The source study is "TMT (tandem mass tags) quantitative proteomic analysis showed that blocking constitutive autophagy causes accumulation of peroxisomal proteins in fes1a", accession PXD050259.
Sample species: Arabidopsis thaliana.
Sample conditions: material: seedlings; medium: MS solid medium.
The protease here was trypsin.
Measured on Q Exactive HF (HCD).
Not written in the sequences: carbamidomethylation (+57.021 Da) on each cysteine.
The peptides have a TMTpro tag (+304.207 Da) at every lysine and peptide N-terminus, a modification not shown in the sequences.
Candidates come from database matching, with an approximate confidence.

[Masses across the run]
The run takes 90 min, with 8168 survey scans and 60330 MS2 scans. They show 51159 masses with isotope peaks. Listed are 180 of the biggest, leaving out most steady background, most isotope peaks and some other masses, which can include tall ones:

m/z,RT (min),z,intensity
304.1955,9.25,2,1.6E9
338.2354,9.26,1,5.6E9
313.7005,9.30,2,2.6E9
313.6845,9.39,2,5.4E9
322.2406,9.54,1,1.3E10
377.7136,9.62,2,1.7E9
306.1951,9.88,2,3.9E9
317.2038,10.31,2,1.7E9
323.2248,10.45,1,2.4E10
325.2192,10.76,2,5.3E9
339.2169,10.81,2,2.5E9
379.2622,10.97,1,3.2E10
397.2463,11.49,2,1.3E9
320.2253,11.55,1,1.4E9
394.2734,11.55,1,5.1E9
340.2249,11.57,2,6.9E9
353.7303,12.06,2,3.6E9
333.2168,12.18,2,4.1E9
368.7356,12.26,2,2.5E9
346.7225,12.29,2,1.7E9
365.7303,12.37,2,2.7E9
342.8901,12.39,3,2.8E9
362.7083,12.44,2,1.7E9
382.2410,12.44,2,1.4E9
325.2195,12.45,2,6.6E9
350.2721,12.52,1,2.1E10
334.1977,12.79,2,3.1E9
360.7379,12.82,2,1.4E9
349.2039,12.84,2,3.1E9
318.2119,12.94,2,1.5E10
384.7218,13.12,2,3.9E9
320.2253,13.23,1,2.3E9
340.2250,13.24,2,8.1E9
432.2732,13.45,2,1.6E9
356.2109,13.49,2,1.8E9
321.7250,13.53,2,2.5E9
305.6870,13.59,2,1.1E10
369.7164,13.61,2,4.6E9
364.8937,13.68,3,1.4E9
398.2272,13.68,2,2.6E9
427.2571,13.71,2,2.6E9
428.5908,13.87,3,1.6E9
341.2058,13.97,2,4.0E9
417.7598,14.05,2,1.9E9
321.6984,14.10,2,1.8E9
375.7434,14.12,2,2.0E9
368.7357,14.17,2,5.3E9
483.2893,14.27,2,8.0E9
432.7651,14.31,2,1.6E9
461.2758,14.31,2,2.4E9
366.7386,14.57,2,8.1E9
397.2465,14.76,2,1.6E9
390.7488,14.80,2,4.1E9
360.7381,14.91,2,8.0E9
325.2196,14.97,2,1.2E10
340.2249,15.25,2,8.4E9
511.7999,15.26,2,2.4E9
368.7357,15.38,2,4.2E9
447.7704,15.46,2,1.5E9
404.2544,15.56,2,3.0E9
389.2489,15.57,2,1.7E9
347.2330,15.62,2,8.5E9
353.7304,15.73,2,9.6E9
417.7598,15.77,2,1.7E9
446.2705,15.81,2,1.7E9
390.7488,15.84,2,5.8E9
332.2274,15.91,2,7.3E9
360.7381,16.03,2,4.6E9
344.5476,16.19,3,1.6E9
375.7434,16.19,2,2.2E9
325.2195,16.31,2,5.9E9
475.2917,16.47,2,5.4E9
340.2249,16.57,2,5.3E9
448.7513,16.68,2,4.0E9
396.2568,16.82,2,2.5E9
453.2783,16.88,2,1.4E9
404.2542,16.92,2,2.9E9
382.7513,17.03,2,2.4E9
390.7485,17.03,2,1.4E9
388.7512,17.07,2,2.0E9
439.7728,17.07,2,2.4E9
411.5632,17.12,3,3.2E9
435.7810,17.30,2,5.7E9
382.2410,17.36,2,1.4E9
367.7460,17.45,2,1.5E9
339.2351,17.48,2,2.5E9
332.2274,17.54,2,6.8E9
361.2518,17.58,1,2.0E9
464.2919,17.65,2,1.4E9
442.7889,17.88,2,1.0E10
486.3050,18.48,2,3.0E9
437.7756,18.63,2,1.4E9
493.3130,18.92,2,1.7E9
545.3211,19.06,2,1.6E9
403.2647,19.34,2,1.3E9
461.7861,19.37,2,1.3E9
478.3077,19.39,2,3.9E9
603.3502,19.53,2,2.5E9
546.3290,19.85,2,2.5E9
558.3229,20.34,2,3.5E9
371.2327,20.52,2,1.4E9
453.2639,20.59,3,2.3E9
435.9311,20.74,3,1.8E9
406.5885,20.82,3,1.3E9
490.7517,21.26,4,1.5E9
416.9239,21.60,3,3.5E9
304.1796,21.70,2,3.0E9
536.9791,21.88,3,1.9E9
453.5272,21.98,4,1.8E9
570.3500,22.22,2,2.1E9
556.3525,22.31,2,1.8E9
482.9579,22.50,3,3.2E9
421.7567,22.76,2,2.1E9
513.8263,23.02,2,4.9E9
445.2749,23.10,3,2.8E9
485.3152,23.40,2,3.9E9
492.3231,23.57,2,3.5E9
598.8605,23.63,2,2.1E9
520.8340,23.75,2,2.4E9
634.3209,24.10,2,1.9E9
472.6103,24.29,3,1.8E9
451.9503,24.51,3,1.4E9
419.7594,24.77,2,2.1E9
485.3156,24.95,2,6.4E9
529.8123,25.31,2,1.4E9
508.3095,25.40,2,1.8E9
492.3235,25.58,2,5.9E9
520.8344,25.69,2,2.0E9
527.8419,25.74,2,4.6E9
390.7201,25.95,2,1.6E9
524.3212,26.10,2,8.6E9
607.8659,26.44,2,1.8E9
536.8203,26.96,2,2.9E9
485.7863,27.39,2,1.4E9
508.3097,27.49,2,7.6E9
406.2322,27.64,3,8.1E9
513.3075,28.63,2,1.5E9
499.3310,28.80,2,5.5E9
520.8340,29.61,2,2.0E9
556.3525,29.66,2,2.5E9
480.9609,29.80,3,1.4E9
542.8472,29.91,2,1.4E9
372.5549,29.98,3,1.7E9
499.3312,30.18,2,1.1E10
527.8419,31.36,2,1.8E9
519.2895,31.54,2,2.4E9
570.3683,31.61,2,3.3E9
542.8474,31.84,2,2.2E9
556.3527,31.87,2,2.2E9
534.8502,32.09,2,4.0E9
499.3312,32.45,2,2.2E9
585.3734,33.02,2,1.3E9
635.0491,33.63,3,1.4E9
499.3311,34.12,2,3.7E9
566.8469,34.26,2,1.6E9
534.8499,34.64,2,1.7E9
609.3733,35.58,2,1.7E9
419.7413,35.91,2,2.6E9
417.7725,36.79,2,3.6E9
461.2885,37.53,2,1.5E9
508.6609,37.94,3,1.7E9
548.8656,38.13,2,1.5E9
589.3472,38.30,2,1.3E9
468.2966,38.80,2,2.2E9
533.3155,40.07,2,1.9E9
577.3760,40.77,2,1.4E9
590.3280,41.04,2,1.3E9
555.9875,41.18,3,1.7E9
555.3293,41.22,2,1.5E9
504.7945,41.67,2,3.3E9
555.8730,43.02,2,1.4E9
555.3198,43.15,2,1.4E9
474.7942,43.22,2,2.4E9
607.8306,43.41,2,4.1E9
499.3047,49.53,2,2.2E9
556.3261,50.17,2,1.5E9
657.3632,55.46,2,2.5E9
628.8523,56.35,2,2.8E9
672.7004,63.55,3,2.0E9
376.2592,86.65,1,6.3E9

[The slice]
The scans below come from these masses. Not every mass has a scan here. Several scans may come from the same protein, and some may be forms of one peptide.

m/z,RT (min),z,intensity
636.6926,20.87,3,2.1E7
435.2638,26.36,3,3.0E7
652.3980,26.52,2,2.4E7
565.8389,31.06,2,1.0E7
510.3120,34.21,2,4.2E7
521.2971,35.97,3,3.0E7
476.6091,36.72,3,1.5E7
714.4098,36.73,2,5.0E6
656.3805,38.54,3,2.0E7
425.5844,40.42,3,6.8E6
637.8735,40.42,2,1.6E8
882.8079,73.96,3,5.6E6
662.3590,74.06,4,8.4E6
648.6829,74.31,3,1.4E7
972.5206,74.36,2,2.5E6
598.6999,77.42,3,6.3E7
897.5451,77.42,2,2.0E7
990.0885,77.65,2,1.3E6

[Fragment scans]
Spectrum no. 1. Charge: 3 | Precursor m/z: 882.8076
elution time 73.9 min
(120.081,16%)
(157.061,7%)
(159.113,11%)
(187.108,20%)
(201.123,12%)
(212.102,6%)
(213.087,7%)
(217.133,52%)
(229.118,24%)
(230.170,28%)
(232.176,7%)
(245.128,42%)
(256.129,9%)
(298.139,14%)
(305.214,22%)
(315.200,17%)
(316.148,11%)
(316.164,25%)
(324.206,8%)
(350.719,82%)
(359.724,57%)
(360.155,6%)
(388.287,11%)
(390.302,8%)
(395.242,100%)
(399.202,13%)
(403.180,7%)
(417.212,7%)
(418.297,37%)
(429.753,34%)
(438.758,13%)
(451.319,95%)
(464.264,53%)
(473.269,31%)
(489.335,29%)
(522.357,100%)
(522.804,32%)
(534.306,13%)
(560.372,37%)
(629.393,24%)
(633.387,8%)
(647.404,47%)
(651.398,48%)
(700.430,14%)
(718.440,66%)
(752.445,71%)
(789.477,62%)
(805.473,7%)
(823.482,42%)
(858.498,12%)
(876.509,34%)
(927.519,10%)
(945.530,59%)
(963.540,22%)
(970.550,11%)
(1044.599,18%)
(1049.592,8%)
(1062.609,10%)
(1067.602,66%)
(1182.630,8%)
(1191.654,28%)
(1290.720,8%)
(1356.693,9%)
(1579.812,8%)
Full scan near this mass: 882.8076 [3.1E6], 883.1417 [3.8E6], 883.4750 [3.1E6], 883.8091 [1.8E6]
ID: LAASAASSVEVSSDPFATEAK (almost certain, 99%)
Source protein: Ribonuclease TUDOR 1 (TSN1, Q8VZG7)
Identified fragments:
120.081: imm. F
159.113: int SV-CO
187.108: int SV
201.123: int VE-CO
213.087: int DP
217.133: int PF-CO
229.118: int VE
245.128: int PF
298.139: int SVE-H2O
305.214: tag ion
316.148: int SVE
316.164: int PFA
360.155: int DPF
390.302: a1
403.180: int SSVE
417.212: int PFAT
418.297: b1
451.319: y1
489.335: b2
522.357: y2
534.306: y7^2
560.372: b3
629.393: b4-H2O
633.387: y3-H2O
647.404: b4
651.398: y3
700.430: b5-H2O
718.440: b5
752.445: y4
789.477: b6
805.473: y5-H2O
823.482: y5
858.498: b7-H2O
876.509: b7
945.530: b8-H2O
963.540: b8
970.550: y6
1044.599: b9-H2O
1049.592: y7-H2O
1062.609: b9
1067.602: y7
1182.630: y8
1191.654: b10
1290.720: b11
1356.693: y10
1579.812: b14

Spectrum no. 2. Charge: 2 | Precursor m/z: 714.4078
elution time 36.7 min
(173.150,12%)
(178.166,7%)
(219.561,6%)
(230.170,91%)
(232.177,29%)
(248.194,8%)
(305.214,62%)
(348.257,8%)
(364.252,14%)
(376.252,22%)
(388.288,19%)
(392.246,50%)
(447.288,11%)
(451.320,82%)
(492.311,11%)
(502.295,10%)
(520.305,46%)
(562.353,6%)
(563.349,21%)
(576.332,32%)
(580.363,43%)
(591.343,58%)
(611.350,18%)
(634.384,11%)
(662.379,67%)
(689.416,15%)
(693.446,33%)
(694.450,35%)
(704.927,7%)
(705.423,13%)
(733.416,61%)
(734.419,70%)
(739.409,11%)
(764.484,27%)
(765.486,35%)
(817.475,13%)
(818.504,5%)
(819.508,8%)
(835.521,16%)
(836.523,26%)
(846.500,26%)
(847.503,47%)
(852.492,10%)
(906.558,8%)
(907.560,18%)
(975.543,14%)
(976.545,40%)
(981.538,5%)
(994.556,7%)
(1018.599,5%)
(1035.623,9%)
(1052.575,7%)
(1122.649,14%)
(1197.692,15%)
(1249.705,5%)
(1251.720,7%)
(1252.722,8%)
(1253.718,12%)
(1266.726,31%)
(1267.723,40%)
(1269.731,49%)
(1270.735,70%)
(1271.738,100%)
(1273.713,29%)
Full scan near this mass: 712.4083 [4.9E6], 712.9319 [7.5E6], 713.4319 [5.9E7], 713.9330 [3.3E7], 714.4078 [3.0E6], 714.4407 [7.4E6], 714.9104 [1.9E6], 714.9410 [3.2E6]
ID: AAELQCK (highly likely, 90%)
Source protein: Ribonuclease TUDOR 1 (TSN1, Q8VZG7)
Identified fragments:
305.214: tag ion
348.257: a1
376.252: b1
447.288: b2
451.320: y1
576.332: b3
611.350: y2
689.416: b4
739.409: y3
817.475: b5
852.492: y4
981.538: y5
1052.575: y6
Likely also present: SQAAALEK, 2+, precursor 713.43. Ions: b2 520.305, y2 580.363, b3 591.343, b4 662.379, y3 693.446, b5 733.416, y4 764.484, y5 835.521, b6 846.500, y6 906.558, b7 975.543

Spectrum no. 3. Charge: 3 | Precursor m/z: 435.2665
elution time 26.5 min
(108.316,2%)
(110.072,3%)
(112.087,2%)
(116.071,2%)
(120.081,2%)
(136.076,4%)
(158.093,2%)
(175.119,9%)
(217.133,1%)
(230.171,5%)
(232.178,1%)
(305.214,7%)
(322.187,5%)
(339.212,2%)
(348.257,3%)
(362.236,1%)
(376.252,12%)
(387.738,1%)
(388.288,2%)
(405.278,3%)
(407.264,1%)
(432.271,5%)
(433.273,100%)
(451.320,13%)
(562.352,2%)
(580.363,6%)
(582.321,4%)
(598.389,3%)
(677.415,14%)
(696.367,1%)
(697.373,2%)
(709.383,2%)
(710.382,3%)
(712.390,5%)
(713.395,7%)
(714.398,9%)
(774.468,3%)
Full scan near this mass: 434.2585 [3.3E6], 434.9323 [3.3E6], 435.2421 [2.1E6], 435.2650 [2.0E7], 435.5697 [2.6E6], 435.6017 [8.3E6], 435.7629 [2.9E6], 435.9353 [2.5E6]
ID: AGPPPEK (almost certain, 99%)
Source protein: Ribonuclease TUDOR 1 (TSN1, Q8VZG7) (or a close relative)
Identified fragments:
305.214: tag ion
339.212: y3^2
348.257: a1
376.252: b1
387.738: y4^2
405.278: a2
433.273: b2
451.320: y1
562.352: y2-H2O
580.363: y2
677.415: y3
774.468: y4

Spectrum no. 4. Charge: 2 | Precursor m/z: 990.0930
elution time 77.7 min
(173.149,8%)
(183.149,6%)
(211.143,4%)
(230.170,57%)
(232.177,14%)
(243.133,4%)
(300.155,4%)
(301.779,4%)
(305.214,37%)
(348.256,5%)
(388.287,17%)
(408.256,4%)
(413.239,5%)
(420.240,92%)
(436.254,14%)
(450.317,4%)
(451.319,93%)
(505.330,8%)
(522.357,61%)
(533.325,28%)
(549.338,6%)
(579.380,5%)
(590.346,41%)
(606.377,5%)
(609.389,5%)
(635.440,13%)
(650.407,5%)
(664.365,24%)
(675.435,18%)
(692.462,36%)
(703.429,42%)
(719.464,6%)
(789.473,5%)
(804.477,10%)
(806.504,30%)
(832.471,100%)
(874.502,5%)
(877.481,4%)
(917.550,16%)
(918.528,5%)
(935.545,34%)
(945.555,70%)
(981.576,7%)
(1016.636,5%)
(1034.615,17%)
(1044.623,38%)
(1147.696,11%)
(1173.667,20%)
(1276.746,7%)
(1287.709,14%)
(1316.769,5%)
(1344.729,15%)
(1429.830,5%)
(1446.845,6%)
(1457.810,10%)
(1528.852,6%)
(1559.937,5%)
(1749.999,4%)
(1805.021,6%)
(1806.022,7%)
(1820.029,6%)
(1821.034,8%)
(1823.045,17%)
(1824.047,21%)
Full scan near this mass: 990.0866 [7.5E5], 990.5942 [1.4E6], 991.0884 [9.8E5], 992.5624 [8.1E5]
ID: DLGLELVENGLAK (almost certain, 99%)
Source protein: Ribonuclease TUDOR 1 (TSN1, Q8VZG7) (or a close relative)
Identified fragments:
243.133: int LE
300.155: int GLE
305.214: tag ion
413.239: int LGLE
420.240: b1
451.319: y1
505.330: a2
522.357: y2
533.325: b2
590.346: b3
635.440: y3
675.435: y4-NH3
692.462: y4
703.429: b4
789.473: y5-NH3
804.477: a5
806.504: y5
832.471: b5
918.528: y6-NH3
935.545: y6
945.555: b6
981.576: prec-NH3^2
1016.636: a7
1034.615: y7
1044.623: b7
1147.696: y8
1173.667: b8
1276.746: y9
1287.709: b9
1344.729: b10
1429.830: y11-NH3
1446.845: y11
1457.810: b11
1528.852: b12
1559.937: y12

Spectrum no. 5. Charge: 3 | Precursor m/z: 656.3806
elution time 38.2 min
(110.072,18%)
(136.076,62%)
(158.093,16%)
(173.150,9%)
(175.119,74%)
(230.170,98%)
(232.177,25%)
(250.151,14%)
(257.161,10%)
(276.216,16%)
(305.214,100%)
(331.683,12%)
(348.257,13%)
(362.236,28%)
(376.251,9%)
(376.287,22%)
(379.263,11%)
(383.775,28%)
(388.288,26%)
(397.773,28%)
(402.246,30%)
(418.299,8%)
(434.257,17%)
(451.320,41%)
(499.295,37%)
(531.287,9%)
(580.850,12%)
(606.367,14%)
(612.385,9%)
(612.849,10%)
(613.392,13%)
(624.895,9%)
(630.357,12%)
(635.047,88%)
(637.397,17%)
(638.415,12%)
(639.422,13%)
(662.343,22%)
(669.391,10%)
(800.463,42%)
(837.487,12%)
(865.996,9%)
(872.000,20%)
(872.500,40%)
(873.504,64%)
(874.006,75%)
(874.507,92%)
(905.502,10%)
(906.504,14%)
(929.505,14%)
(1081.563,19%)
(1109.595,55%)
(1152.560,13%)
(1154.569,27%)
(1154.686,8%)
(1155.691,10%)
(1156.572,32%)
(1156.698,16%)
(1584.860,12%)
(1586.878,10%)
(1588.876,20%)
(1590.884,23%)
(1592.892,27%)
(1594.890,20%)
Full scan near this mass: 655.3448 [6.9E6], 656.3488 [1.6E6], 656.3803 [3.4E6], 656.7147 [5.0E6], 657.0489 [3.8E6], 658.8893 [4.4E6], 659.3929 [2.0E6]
ID: GKPM[Oxidation]EGIVEQVR (almost certain, 99%)
Source protein: Ribonuclease TUDOR 1 (TSN1, Q8VZG7) (or a close relative)
Identified fragments:
158.093: y1-NH3
175.119: y1
257.161: y2-NH3
305.214: tag ion
362.236: b1
397.773: b2^2
402.246: y3
531.287: y4
612.849: b6^2
630.357: y5
635.047: prec-CH4SO^3
669.391: b7^2
800.463: y7
929.505: y8
1109.595: y10-CH4SO
1156.572: y10-NH3
1588.876: y11-NH3

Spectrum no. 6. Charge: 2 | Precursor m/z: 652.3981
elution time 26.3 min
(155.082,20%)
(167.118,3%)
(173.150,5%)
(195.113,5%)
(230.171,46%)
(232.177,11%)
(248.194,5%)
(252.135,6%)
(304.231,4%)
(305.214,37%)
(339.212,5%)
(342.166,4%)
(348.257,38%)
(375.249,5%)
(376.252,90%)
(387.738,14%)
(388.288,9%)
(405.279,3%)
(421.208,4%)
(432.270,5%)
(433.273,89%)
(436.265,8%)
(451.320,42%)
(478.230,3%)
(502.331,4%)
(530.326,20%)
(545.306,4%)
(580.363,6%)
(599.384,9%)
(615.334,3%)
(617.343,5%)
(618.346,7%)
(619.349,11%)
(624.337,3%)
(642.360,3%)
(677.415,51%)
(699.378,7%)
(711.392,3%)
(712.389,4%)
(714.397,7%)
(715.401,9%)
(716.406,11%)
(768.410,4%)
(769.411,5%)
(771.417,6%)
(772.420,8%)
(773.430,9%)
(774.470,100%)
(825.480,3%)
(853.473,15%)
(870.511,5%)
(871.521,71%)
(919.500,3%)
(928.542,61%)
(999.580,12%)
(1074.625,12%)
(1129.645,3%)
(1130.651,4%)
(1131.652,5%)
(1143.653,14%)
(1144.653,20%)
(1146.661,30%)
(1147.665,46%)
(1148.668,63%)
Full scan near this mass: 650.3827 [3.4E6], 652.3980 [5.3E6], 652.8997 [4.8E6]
The same neutral mass as scan 3, in a different charge state and at about the same time. The peaks in common include that scan's b1, b2, y1, y2, y3, y4 and y4^2.
ID: AGPPPEK (almost certain, 99%)
Source protein: Ribonuclease TUDOR 1 (TSN1, Q8VZG7) (or a close relative)
Identified fragments:
155.082: int GP
167.118: int PP-CO
195.113: int PP
252.135: int GPP
305.214: tag ion
348.257: a1
376.252: b1
387.738: y4^2
405.279: a2
421.208: int PPPE
433.273: b2
436.265: y5^2
451.320: y1
502.331: a3
530.326: b3
580.363: y2
677.415: y3
774.470: y4
825.480: a6
853.473: b6
871.521: y5
928.542: y6

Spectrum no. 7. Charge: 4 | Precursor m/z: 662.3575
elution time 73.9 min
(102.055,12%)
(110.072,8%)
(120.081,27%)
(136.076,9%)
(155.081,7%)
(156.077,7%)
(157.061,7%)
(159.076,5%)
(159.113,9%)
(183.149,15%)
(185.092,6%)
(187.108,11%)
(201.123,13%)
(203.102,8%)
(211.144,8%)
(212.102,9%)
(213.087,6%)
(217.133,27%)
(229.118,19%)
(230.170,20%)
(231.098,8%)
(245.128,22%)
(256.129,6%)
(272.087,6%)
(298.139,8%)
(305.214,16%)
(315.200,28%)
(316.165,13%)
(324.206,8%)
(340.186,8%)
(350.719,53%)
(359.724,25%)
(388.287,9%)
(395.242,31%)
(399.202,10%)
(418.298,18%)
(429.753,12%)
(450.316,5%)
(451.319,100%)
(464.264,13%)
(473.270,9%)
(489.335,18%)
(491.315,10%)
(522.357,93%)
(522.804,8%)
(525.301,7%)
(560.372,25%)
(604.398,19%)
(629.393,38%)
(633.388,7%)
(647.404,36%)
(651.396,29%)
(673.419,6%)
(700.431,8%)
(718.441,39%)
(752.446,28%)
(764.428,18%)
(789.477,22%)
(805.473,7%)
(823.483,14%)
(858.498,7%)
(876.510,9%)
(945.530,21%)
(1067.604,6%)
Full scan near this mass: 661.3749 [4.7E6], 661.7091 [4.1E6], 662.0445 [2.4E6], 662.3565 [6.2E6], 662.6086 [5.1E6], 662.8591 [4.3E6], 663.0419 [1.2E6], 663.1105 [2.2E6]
The same neutral mass as scan 1, in a different charge state and at about the same time. The peaks in common include scan 1's b6, b7, y1, y2, y3, y4, y5 and y7.
ID: LAASAASSVEVSSDPFATEAK (almost certain, 99%)
Source protein: Ribonuclease TUDOR 1 (TSN1, Q8VZG7)
Identified fragments:
102.055: imm. E
120.081: imm. F
159.076: int AS
159.113: int SV-CO
185.092: int DP-CO
187.108: int SV
201.123: int VE-CO
203.102: int TE-CO
213.087: int DP
217.133: int PF-CO
229.118: int VE
231.098: int TE
245.128: int PF
305.214: tag ion
316.165: int PFA
418.298: b1
451.319: y1
489.335: b2
522.357: y2
525.301: y7-H2O^2
560.372: b3
629.393: b4-H2O
633.388: y3-H2O
647.404: b4
651.396: y3
700.431: b5-H2O
718.441: b5
752.446: y4
789.477: b6
805.473: y5-H2O
823.483: y5
858.498: b7-H2O
876.510: b7
945.530: b8-H2O
1067.604: y7

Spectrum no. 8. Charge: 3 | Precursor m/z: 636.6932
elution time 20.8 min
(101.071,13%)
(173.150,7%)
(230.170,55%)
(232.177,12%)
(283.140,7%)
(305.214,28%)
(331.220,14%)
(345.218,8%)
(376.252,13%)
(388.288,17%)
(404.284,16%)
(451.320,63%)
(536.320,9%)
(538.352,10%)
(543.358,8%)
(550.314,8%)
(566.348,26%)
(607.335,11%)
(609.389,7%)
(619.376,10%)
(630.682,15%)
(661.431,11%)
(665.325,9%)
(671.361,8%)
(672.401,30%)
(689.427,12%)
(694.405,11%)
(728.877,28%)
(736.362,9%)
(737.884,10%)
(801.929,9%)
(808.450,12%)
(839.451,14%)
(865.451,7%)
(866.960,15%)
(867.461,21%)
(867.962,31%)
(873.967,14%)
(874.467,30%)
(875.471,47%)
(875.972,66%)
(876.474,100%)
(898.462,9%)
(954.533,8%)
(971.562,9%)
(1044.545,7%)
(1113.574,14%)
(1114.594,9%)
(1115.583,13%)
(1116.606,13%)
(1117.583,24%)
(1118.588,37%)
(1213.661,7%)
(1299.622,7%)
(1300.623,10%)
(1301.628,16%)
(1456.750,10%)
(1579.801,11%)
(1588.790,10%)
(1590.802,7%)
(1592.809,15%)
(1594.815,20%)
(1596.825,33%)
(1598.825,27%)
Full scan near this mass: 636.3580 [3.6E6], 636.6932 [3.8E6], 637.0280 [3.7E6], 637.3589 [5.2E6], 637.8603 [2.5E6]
ID: VREPGQQNQDK picked at isotope +1 (almost certain, 99%)
Source protein: Ribonuclease TUDOR 1 (TSN1, Q8VZG7)
Identified fragments:
101.071: imm. Q
283.140: int PGQ
305.214: tag ion
345.218: b3^2
404.284: b1
451.320: y1
543.358: b2-NH3
550.314: b7^2
566.348: y2
607.335: b8^2
630.682: prec-NH3^3
661.431: a3
671.361: b9^2
672.401: b3-NH3
689.427: b3
694.405: y3
728.877: b10^2
808.450: y4
954.533: b6-NH3
971.562: b6
1213.661: b8
1456.750: b10

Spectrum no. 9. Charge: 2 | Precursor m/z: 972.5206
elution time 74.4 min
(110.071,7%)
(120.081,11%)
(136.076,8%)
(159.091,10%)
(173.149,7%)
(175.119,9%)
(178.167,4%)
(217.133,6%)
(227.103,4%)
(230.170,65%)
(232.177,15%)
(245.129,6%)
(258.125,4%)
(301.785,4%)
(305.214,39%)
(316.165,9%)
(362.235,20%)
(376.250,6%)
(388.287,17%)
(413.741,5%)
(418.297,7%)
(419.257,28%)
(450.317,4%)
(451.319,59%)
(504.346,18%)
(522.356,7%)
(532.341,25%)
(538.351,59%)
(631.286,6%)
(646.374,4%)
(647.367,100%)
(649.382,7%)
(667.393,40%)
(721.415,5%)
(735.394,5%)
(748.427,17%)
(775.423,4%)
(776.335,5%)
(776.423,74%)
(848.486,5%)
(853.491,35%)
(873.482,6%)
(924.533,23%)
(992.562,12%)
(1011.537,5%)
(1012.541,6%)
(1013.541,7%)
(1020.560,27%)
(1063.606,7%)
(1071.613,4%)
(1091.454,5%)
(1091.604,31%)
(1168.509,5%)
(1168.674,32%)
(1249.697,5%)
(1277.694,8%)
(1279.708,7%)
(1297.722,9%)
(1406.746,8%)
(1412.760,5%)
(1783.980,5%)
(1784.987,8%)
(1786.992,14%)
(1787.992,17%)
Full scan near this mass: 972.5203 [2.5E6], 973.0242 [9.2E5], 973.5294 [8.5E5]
ID: GGIDEPFAWESK (almost certain, 99%)
Source protein: Ribonuclease TUDOR 1 (TSN1, Q8VZG7)
Identified fragments:
120.081: imm. F
159.091: imm. W
217.133: int PF-CO
227.103: int EP
245.129: int PF
258.125: int AW
305.214: tag ion
316.165: int PFA
362.235: b1
419.257: b2
451.319: y1
504.346: a3
532.341: b3
538.351: y2
631.286: int PFAWE
647.367: b4
649.382: y3-H2O
667.393: y3

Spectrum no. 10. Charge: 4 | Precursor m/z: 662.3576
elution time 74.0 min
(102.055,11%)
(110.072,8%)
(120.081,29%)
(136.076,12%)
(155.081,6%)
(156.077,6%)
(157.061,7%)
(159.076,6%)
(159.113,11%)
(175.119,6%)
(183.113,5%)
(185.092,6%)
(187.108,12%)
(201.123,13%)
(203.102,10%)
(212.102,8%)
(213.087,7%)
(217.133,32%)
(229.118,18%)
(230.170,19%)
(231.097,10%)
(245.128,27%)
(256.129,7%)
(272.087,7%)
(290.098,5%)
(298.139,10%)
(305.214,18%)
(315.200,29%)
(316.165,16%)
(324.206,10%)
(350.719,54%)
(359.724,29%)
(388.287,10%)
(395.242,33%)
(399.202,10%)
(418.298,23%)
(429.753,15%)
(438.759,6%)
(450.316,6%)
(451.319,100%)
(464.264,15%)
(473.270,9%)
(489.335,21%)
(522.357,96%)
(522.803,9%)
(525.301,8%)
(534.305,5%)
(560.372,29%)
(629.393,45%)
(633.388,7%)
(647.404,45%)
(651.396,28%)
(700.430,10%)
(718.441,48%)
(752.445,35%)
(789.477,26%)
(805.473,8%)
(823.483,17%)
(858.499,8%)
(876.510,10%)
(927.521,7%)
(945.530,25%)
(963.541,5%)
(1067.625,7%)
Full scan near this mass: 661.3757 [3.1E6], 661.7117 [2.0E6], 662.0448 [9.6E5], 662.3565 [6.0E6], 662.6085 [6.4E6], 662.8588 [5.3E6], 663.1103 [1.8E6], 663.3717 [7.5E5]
The same neutral mass as scan 1, at another charge and at about the same time. Recurring here: that scan's b7, b8, y1, y2, y3, y4, y5 and y7^2.
ID: LAASAASSVEVSSDPFATEAK (almost certain, 99%)
Source protein: Ribonuclease TUDOR 1 (TSN1, Q8VZG7)
Identified fragments:
102.055: imm. E
120.081: imm. F
159.076: int AS
159.113: int SV-CO
185.092: int DP-CO
187.108: int SV
201.123: int VE-CO
203.102: int TE-CO
213.087: int DP
217.133: int PF-CO
229.118: int VE
231.097: int TE
245.128: int PF
272.087: int SSD-H2O
290.098: int SSD
305.214: tag ion
316.165: int PFA
418.298: b1
451.319: y1
489.335: b2
522.357: y2
525.301: y7-H2O^2
534.305: y7^2
560.372: b3
629.393: b4-H2O
633.388: y3-H2O
647.404: b4
651.396: y3
700.430: b5-H2O
718.441: b5
752.445: y4
789.477: b6
805.473: y5-H2O
823.483: y5
858.499: b7-H2O
876.510: b7
945.530: b8-H2O
963.541: b8

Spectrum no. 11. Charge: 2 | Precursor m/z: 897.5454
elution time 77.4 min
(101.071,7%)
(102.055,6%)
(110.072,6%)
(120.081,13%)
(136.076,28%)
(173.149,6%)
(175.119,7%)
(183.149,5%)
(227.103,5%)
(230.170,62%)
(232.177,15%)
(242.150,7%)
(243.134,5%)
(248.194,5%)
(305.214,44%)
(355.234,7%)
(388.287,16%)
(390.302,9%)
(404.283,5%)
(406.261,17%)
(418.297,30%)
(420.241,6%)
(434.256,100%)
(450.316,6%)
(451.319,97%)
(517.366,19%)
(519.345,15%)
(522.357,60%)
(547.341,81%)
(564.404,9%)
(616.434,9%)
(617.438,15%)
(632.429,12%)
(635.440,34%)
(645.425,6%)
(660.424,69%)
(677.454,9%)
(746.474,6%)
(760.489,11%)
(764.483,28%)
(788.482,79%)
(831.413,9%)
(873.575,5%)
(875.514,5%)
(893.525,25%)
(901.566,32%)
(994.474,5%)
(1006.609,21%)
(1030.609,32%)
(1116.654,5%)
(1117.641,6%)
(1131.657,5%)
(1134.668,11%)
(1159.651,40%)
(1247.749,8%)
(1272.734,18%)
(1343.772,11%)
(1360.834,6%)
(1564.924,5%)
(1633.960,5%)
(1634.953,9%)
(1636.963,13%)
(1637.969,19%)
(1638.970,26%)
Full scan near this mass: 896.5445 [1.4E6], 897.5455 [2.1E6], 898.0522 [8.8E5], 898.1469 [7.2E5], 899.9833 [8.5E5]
ID: ELLQLEELAK (almost certain, 99%)
Source protein: Ribonuclease TUDOR 1 (TSN1, Q8VZG7)
Identified fragments:
101.071: imm. Q
102.055: imm. E
242.150: int LQ
243.134: int LE
305.214: tag ion
355.234: int LLQ
406.261: a1
434.256: b1
451.319: y1
519.345: a2
522.357: y2
547.341: b2
632.429: a3
635.440: y3
660.424: b3
746.474: y4-H2O
760.489: a4
764.483: y4
788.482: b4
873.575: a5
875.514: y5-H2O
893.525: y5
901.566: b5
1006.609: y6
1030.609: b6
1116.654: y7-H2O
1117.641: y7-NH3
1131.657: a7
1134.668: y7
1159.651: b7
1247.749: y8
1272.734: b8
1343.772: b9
1360.834: y9

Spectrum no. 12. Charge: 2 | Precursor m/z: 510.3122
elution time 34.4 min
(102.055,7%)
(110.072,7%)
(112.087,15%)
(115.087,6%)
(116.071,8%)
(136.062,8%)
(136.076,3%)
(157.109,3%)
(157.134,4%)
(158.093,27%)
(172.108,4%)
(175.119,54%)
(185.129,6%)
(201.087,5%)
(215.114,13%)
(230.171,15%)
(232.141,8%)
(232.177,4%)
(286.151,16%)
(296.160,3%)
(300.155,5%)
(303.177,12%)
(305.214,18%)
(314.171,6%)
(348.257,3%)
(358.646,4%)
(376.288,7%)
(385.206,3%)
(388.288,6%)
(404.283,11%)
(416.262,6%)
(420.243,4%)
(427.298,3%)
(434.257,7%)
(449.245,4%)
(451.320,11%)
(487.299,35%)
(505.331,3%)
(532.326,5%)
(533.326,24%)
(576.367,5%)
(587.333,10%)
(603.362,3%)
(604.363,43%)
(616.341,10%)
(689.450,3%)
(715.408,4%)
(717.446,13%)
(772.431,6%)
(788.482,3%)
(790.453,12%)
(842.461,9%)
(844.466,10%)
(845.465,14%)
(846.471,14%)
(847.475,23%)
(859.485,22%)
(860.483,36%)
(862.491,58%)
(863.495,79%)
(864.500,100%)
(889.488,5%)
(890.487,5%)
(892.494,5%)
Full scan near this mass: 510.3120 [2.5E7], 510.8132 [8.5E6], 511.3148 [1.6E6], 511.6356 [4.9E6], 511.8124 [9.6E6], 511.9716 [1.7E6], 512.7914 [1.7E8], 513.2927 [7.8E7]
ID: VEAIAGR (almost certain, 99%)
Source protein: Ribonuclease TUDOR 1 (TSN1, Q8VZG7) (or a close relative)
Identified fragments:
102.055: imm. E
112.087: imm. R-NH3
157.109: y1-H2O
158.093: y1-NH3
175.119: y1
215.114: y2-NH3
232.141: y2
286.151: y3-NH3
296.160: int EAI-H2O
303.177: y3
305.214: tag ion
314.171: int EAI
376.288: a1
385.206: int EAIA
404.283: b1
416.262: y4
487.299: y5
505.331: a2
533.326: b2
576.367: a3
604.363: b3
616.341: y6
689.450: a4
717.446: b4
788.482: b5

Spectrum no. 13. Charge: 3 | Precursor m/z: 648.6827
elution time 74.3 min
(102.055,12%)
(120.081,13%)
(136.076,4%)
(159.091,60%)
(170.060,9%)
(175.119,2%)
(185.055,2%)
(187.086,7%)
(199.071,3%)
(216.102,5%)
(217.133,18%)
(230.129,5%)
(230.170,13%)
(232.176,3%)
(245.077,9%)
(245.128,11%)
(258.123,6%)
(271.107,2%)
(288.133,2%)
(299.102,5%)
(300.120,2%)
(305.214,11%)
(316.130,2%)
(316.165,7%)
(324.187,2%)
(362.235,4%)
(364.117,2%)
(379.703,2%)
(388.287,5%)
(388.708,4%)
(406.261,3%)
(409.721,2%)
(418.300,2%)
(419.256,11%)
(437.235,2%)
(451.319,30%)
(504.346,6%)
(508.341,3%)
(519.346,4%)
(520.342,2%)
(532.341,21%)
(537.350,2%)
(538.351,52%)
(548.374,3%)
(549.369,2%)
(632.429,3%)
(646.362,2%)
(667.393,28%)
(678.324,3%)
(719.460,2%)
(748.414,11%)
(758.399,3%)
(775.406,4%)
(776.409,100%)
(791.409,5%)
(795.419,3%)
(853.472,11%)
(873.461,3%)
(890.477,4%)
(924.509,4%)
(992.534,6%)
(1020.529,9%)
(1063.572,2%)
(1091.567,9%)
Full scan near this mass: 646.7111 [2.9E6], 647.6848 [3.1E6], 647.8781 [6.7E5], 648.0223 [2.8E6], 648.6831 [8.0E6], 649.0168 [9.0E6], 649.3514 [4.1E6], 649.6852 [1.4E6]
Same neutral mass as scan 9, in a different charge state and at about the same time. Shared peaks include that scan's b1, b2, b3, y1, y2 and y3.
ID: GGIDEPFAWESK (almost certain, 99%)
Source protein: Ribonuclease TUDOR 1 (TSN1, Q8VZG7)
Identified fragments:
102.055: imm. E
120.081: imm. F
159.091: imm. W
217.133: int PF-CO
230.129: int AW-CO
245.077: int DE
245.128: int PF
258.123: int AW
288.133: int WE-CO
305.214: tag ion
316.130: int WE
316.165: int PFA
362.235: b1
419.256: b2
451.319: y1
504.346: a3
520.342: y2-H2O
532.341: b3
538.351: y2
667.393: y3
748.414: a5
758.399: b5-H2O
776.409: b5
853.472: y4
873.461: b6
924.509: y5
992.534: a7
1020.529: b7
1063.572: a8
1091.567: b8

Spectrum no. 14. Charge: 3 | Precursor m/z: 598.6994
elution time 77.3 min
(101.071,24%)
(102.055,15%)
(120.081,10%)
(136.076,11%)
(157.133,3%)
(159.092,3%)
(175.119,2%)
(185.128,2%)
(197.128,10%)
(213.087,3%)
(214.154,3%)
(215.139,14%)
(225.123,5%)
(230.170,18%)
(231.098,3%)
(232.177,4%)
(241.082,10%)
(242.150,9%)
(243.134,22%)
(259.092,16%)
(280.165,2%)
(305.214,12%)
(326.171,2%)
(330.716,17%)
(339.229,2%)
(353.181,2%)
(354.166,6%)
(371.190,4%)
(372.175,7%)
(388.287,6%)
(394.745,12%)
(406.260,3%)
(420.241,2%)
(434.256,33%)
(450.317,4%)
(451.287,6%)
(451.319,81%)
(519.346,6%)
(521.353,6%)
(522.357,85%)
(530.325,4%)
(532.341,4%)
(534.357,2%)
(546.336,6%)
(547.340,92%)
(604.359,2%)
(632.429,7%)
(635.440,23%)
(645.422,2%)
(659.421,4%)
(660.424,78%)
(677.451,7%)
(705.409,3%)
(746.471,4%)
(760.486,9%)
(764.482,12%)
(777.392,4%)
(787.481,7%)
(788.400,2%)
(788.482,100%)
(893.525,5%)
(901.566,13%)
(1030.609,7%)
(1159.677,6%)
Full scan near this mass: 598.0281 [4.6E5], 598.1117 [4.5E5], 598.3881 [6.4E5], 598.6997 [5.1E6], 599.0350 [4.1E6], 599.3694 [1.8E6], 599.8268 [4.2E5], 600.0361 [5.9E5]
Same neutral mass as scan 11, in a different charge state and at about the same time. Shared peaks include that scan's b4, b5, b6, y1, y2, y3, y4 and y5.
ID: ELLQLEELAK (almost certain, 99%)
Source protein: Ribonuclease TUDOR 1 (TSN1, Q8VZG7)
Identified fragments:
101.071: imm. Q
102.055: imm. E
157.133: int LA-CO
185.128: int LA
214.154: int LQ-CO
215.139: int LE-CO
225.123: int LE-H2O
231.098: int EE-CO
241.082: int EE-H2O
242.150: int LQ
243.134: int LE
259.092: int EE
305.214: tag ion
353.181: int QLE-H2O
354.166: int LEE-H2O
371.190: int QLE
372.175: int LEE
406.260: a1
434.256: b1
451.319: y1
519.346: a2
522.357: y2
547.340: b2
632.429: a3
635.440: y3
660.424: b3
746.471: y4-H2O
760.486: a4
764.482: y4
788.482: b4
893.525: y5
901.566: b5
1030.609: b6

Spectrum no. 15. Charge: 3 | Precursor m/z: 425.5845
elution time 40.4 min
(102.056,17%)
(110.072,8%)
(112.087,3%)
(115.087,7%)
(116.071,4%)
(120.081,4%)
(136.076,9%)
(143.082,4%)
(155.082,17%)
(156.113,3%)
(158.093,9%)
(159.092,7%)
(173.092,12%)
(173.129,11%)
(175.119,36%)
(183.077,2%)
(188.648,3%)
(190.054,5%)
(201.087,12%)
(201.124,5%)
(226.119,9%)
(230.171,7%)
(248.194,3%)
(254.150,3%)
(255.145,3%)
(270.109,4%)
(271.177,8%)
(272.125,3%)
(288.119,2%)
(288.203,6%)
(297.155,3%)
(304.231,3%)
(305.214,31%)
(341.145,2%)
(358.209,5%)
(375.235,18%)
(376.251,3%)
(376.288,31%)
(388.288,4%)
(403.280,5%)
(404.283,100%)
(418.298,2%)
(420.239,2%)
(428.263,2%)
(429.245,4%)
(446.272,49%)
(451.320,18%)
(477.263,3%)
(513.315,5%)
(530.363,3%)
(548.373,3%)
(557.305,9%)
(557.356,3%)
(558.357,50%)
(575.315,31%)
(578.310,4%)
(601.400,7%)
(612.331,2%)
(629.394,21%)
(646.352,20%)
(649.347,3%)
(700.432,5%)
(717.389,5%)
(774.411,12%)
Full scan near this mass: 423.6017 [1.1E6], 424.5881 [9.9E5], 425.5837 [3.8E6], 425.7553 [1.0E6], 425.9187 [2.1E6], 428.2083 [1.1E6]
ID: VPGAAEASIR (almost certain, 99%)
Source protein: Ribonuclease TUDOR 1 (TSN1, Q8VZG7) (or a close relative)
Identified fragments:
102.056: imm. E
112.087: imm. R-NH3
115.087: int AA-CO
143.082: int AA
155.082: int PG
158.093: y1-NH3
173.092: int AE-CO
173.129: int SI-CO
175.119: y1
183.077: int AE-H2O
201.087: int AE
201.124: int SI
226.119: int PGA
270.109: int EAS-H2O
271.177: y2-NH3
272.125: int AAE
288.119: int EAS
288.203: y2
297.155: int PGAA
305.214: tag ion
358.209: y3-NH3
375.235: y3
376.288: a1
404.283: b1
428.263: y4-H2O
429.245: y4-NH3
446.272: y4
530.363: a3
557.305: y5-H2O
558.357: b3
575.315: y5
601.400: a4
629.394: b4
646.352: y6
700.432: b5
717.389: y7
774.411: y8

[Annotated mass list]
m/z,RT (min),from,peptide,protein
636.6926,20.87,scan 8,VREPGQQNQDK picked at isotope +1,TSN1
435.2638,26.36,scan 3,AGPPPEK,TSN1 (or a close relative)
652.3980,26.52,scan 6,AGPPPEK,TSN1 (or a close relative)
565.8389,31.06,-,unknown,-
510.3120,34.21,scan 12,VEAIAGR,TSN1 (or a close relative)
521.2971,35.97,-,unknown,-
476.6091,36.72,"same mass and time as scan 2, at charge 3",AAELQCK,TSN1
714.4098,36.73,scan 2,AAELQCK,TSN1
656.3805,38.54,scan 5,GKPM[Oxidation]EGIVEQVR,TSN1 (or a close relative)
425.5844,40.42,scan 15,VPGAAEASIR,TSN1 (or a close relative)
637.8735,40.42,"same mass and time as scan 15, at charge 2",VPGAAEASIR,TSN1 (or a close relative)
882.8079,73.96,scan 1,LAASAASSVEVSSDPFATEAK,TSN1
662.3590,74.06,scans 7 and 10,LAASAASSVEVSSDPFATEAK,TSN1
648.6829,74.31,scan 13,GGIDEPFAWESK,TSN1
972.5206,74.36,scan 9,GGIDEPFAWESK,TSN1
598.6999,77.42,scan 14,ELLQLEELAK,TSN1
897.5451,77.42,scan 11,ELLQLEELAK,TSN1
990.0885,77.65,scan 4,DLGLELVENGLAK,TSN1 (or a close relative)

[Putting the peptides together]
- Scans 1, 2, 3, 4, 5, 6, 7, 8, 9, 10, 11, 12, 13, 14 and 15: 10 peptides of Ribonuclease TUDOR 1 (TSN1, Q8VZG7). These scans cover residues 33-39, 55-66, 86-92, 116-126, 133-142, 152-161, 185-196, 259-279, 318-330 and 349-355 of its 991 residues. 5 of the peptides could also come from a close relative.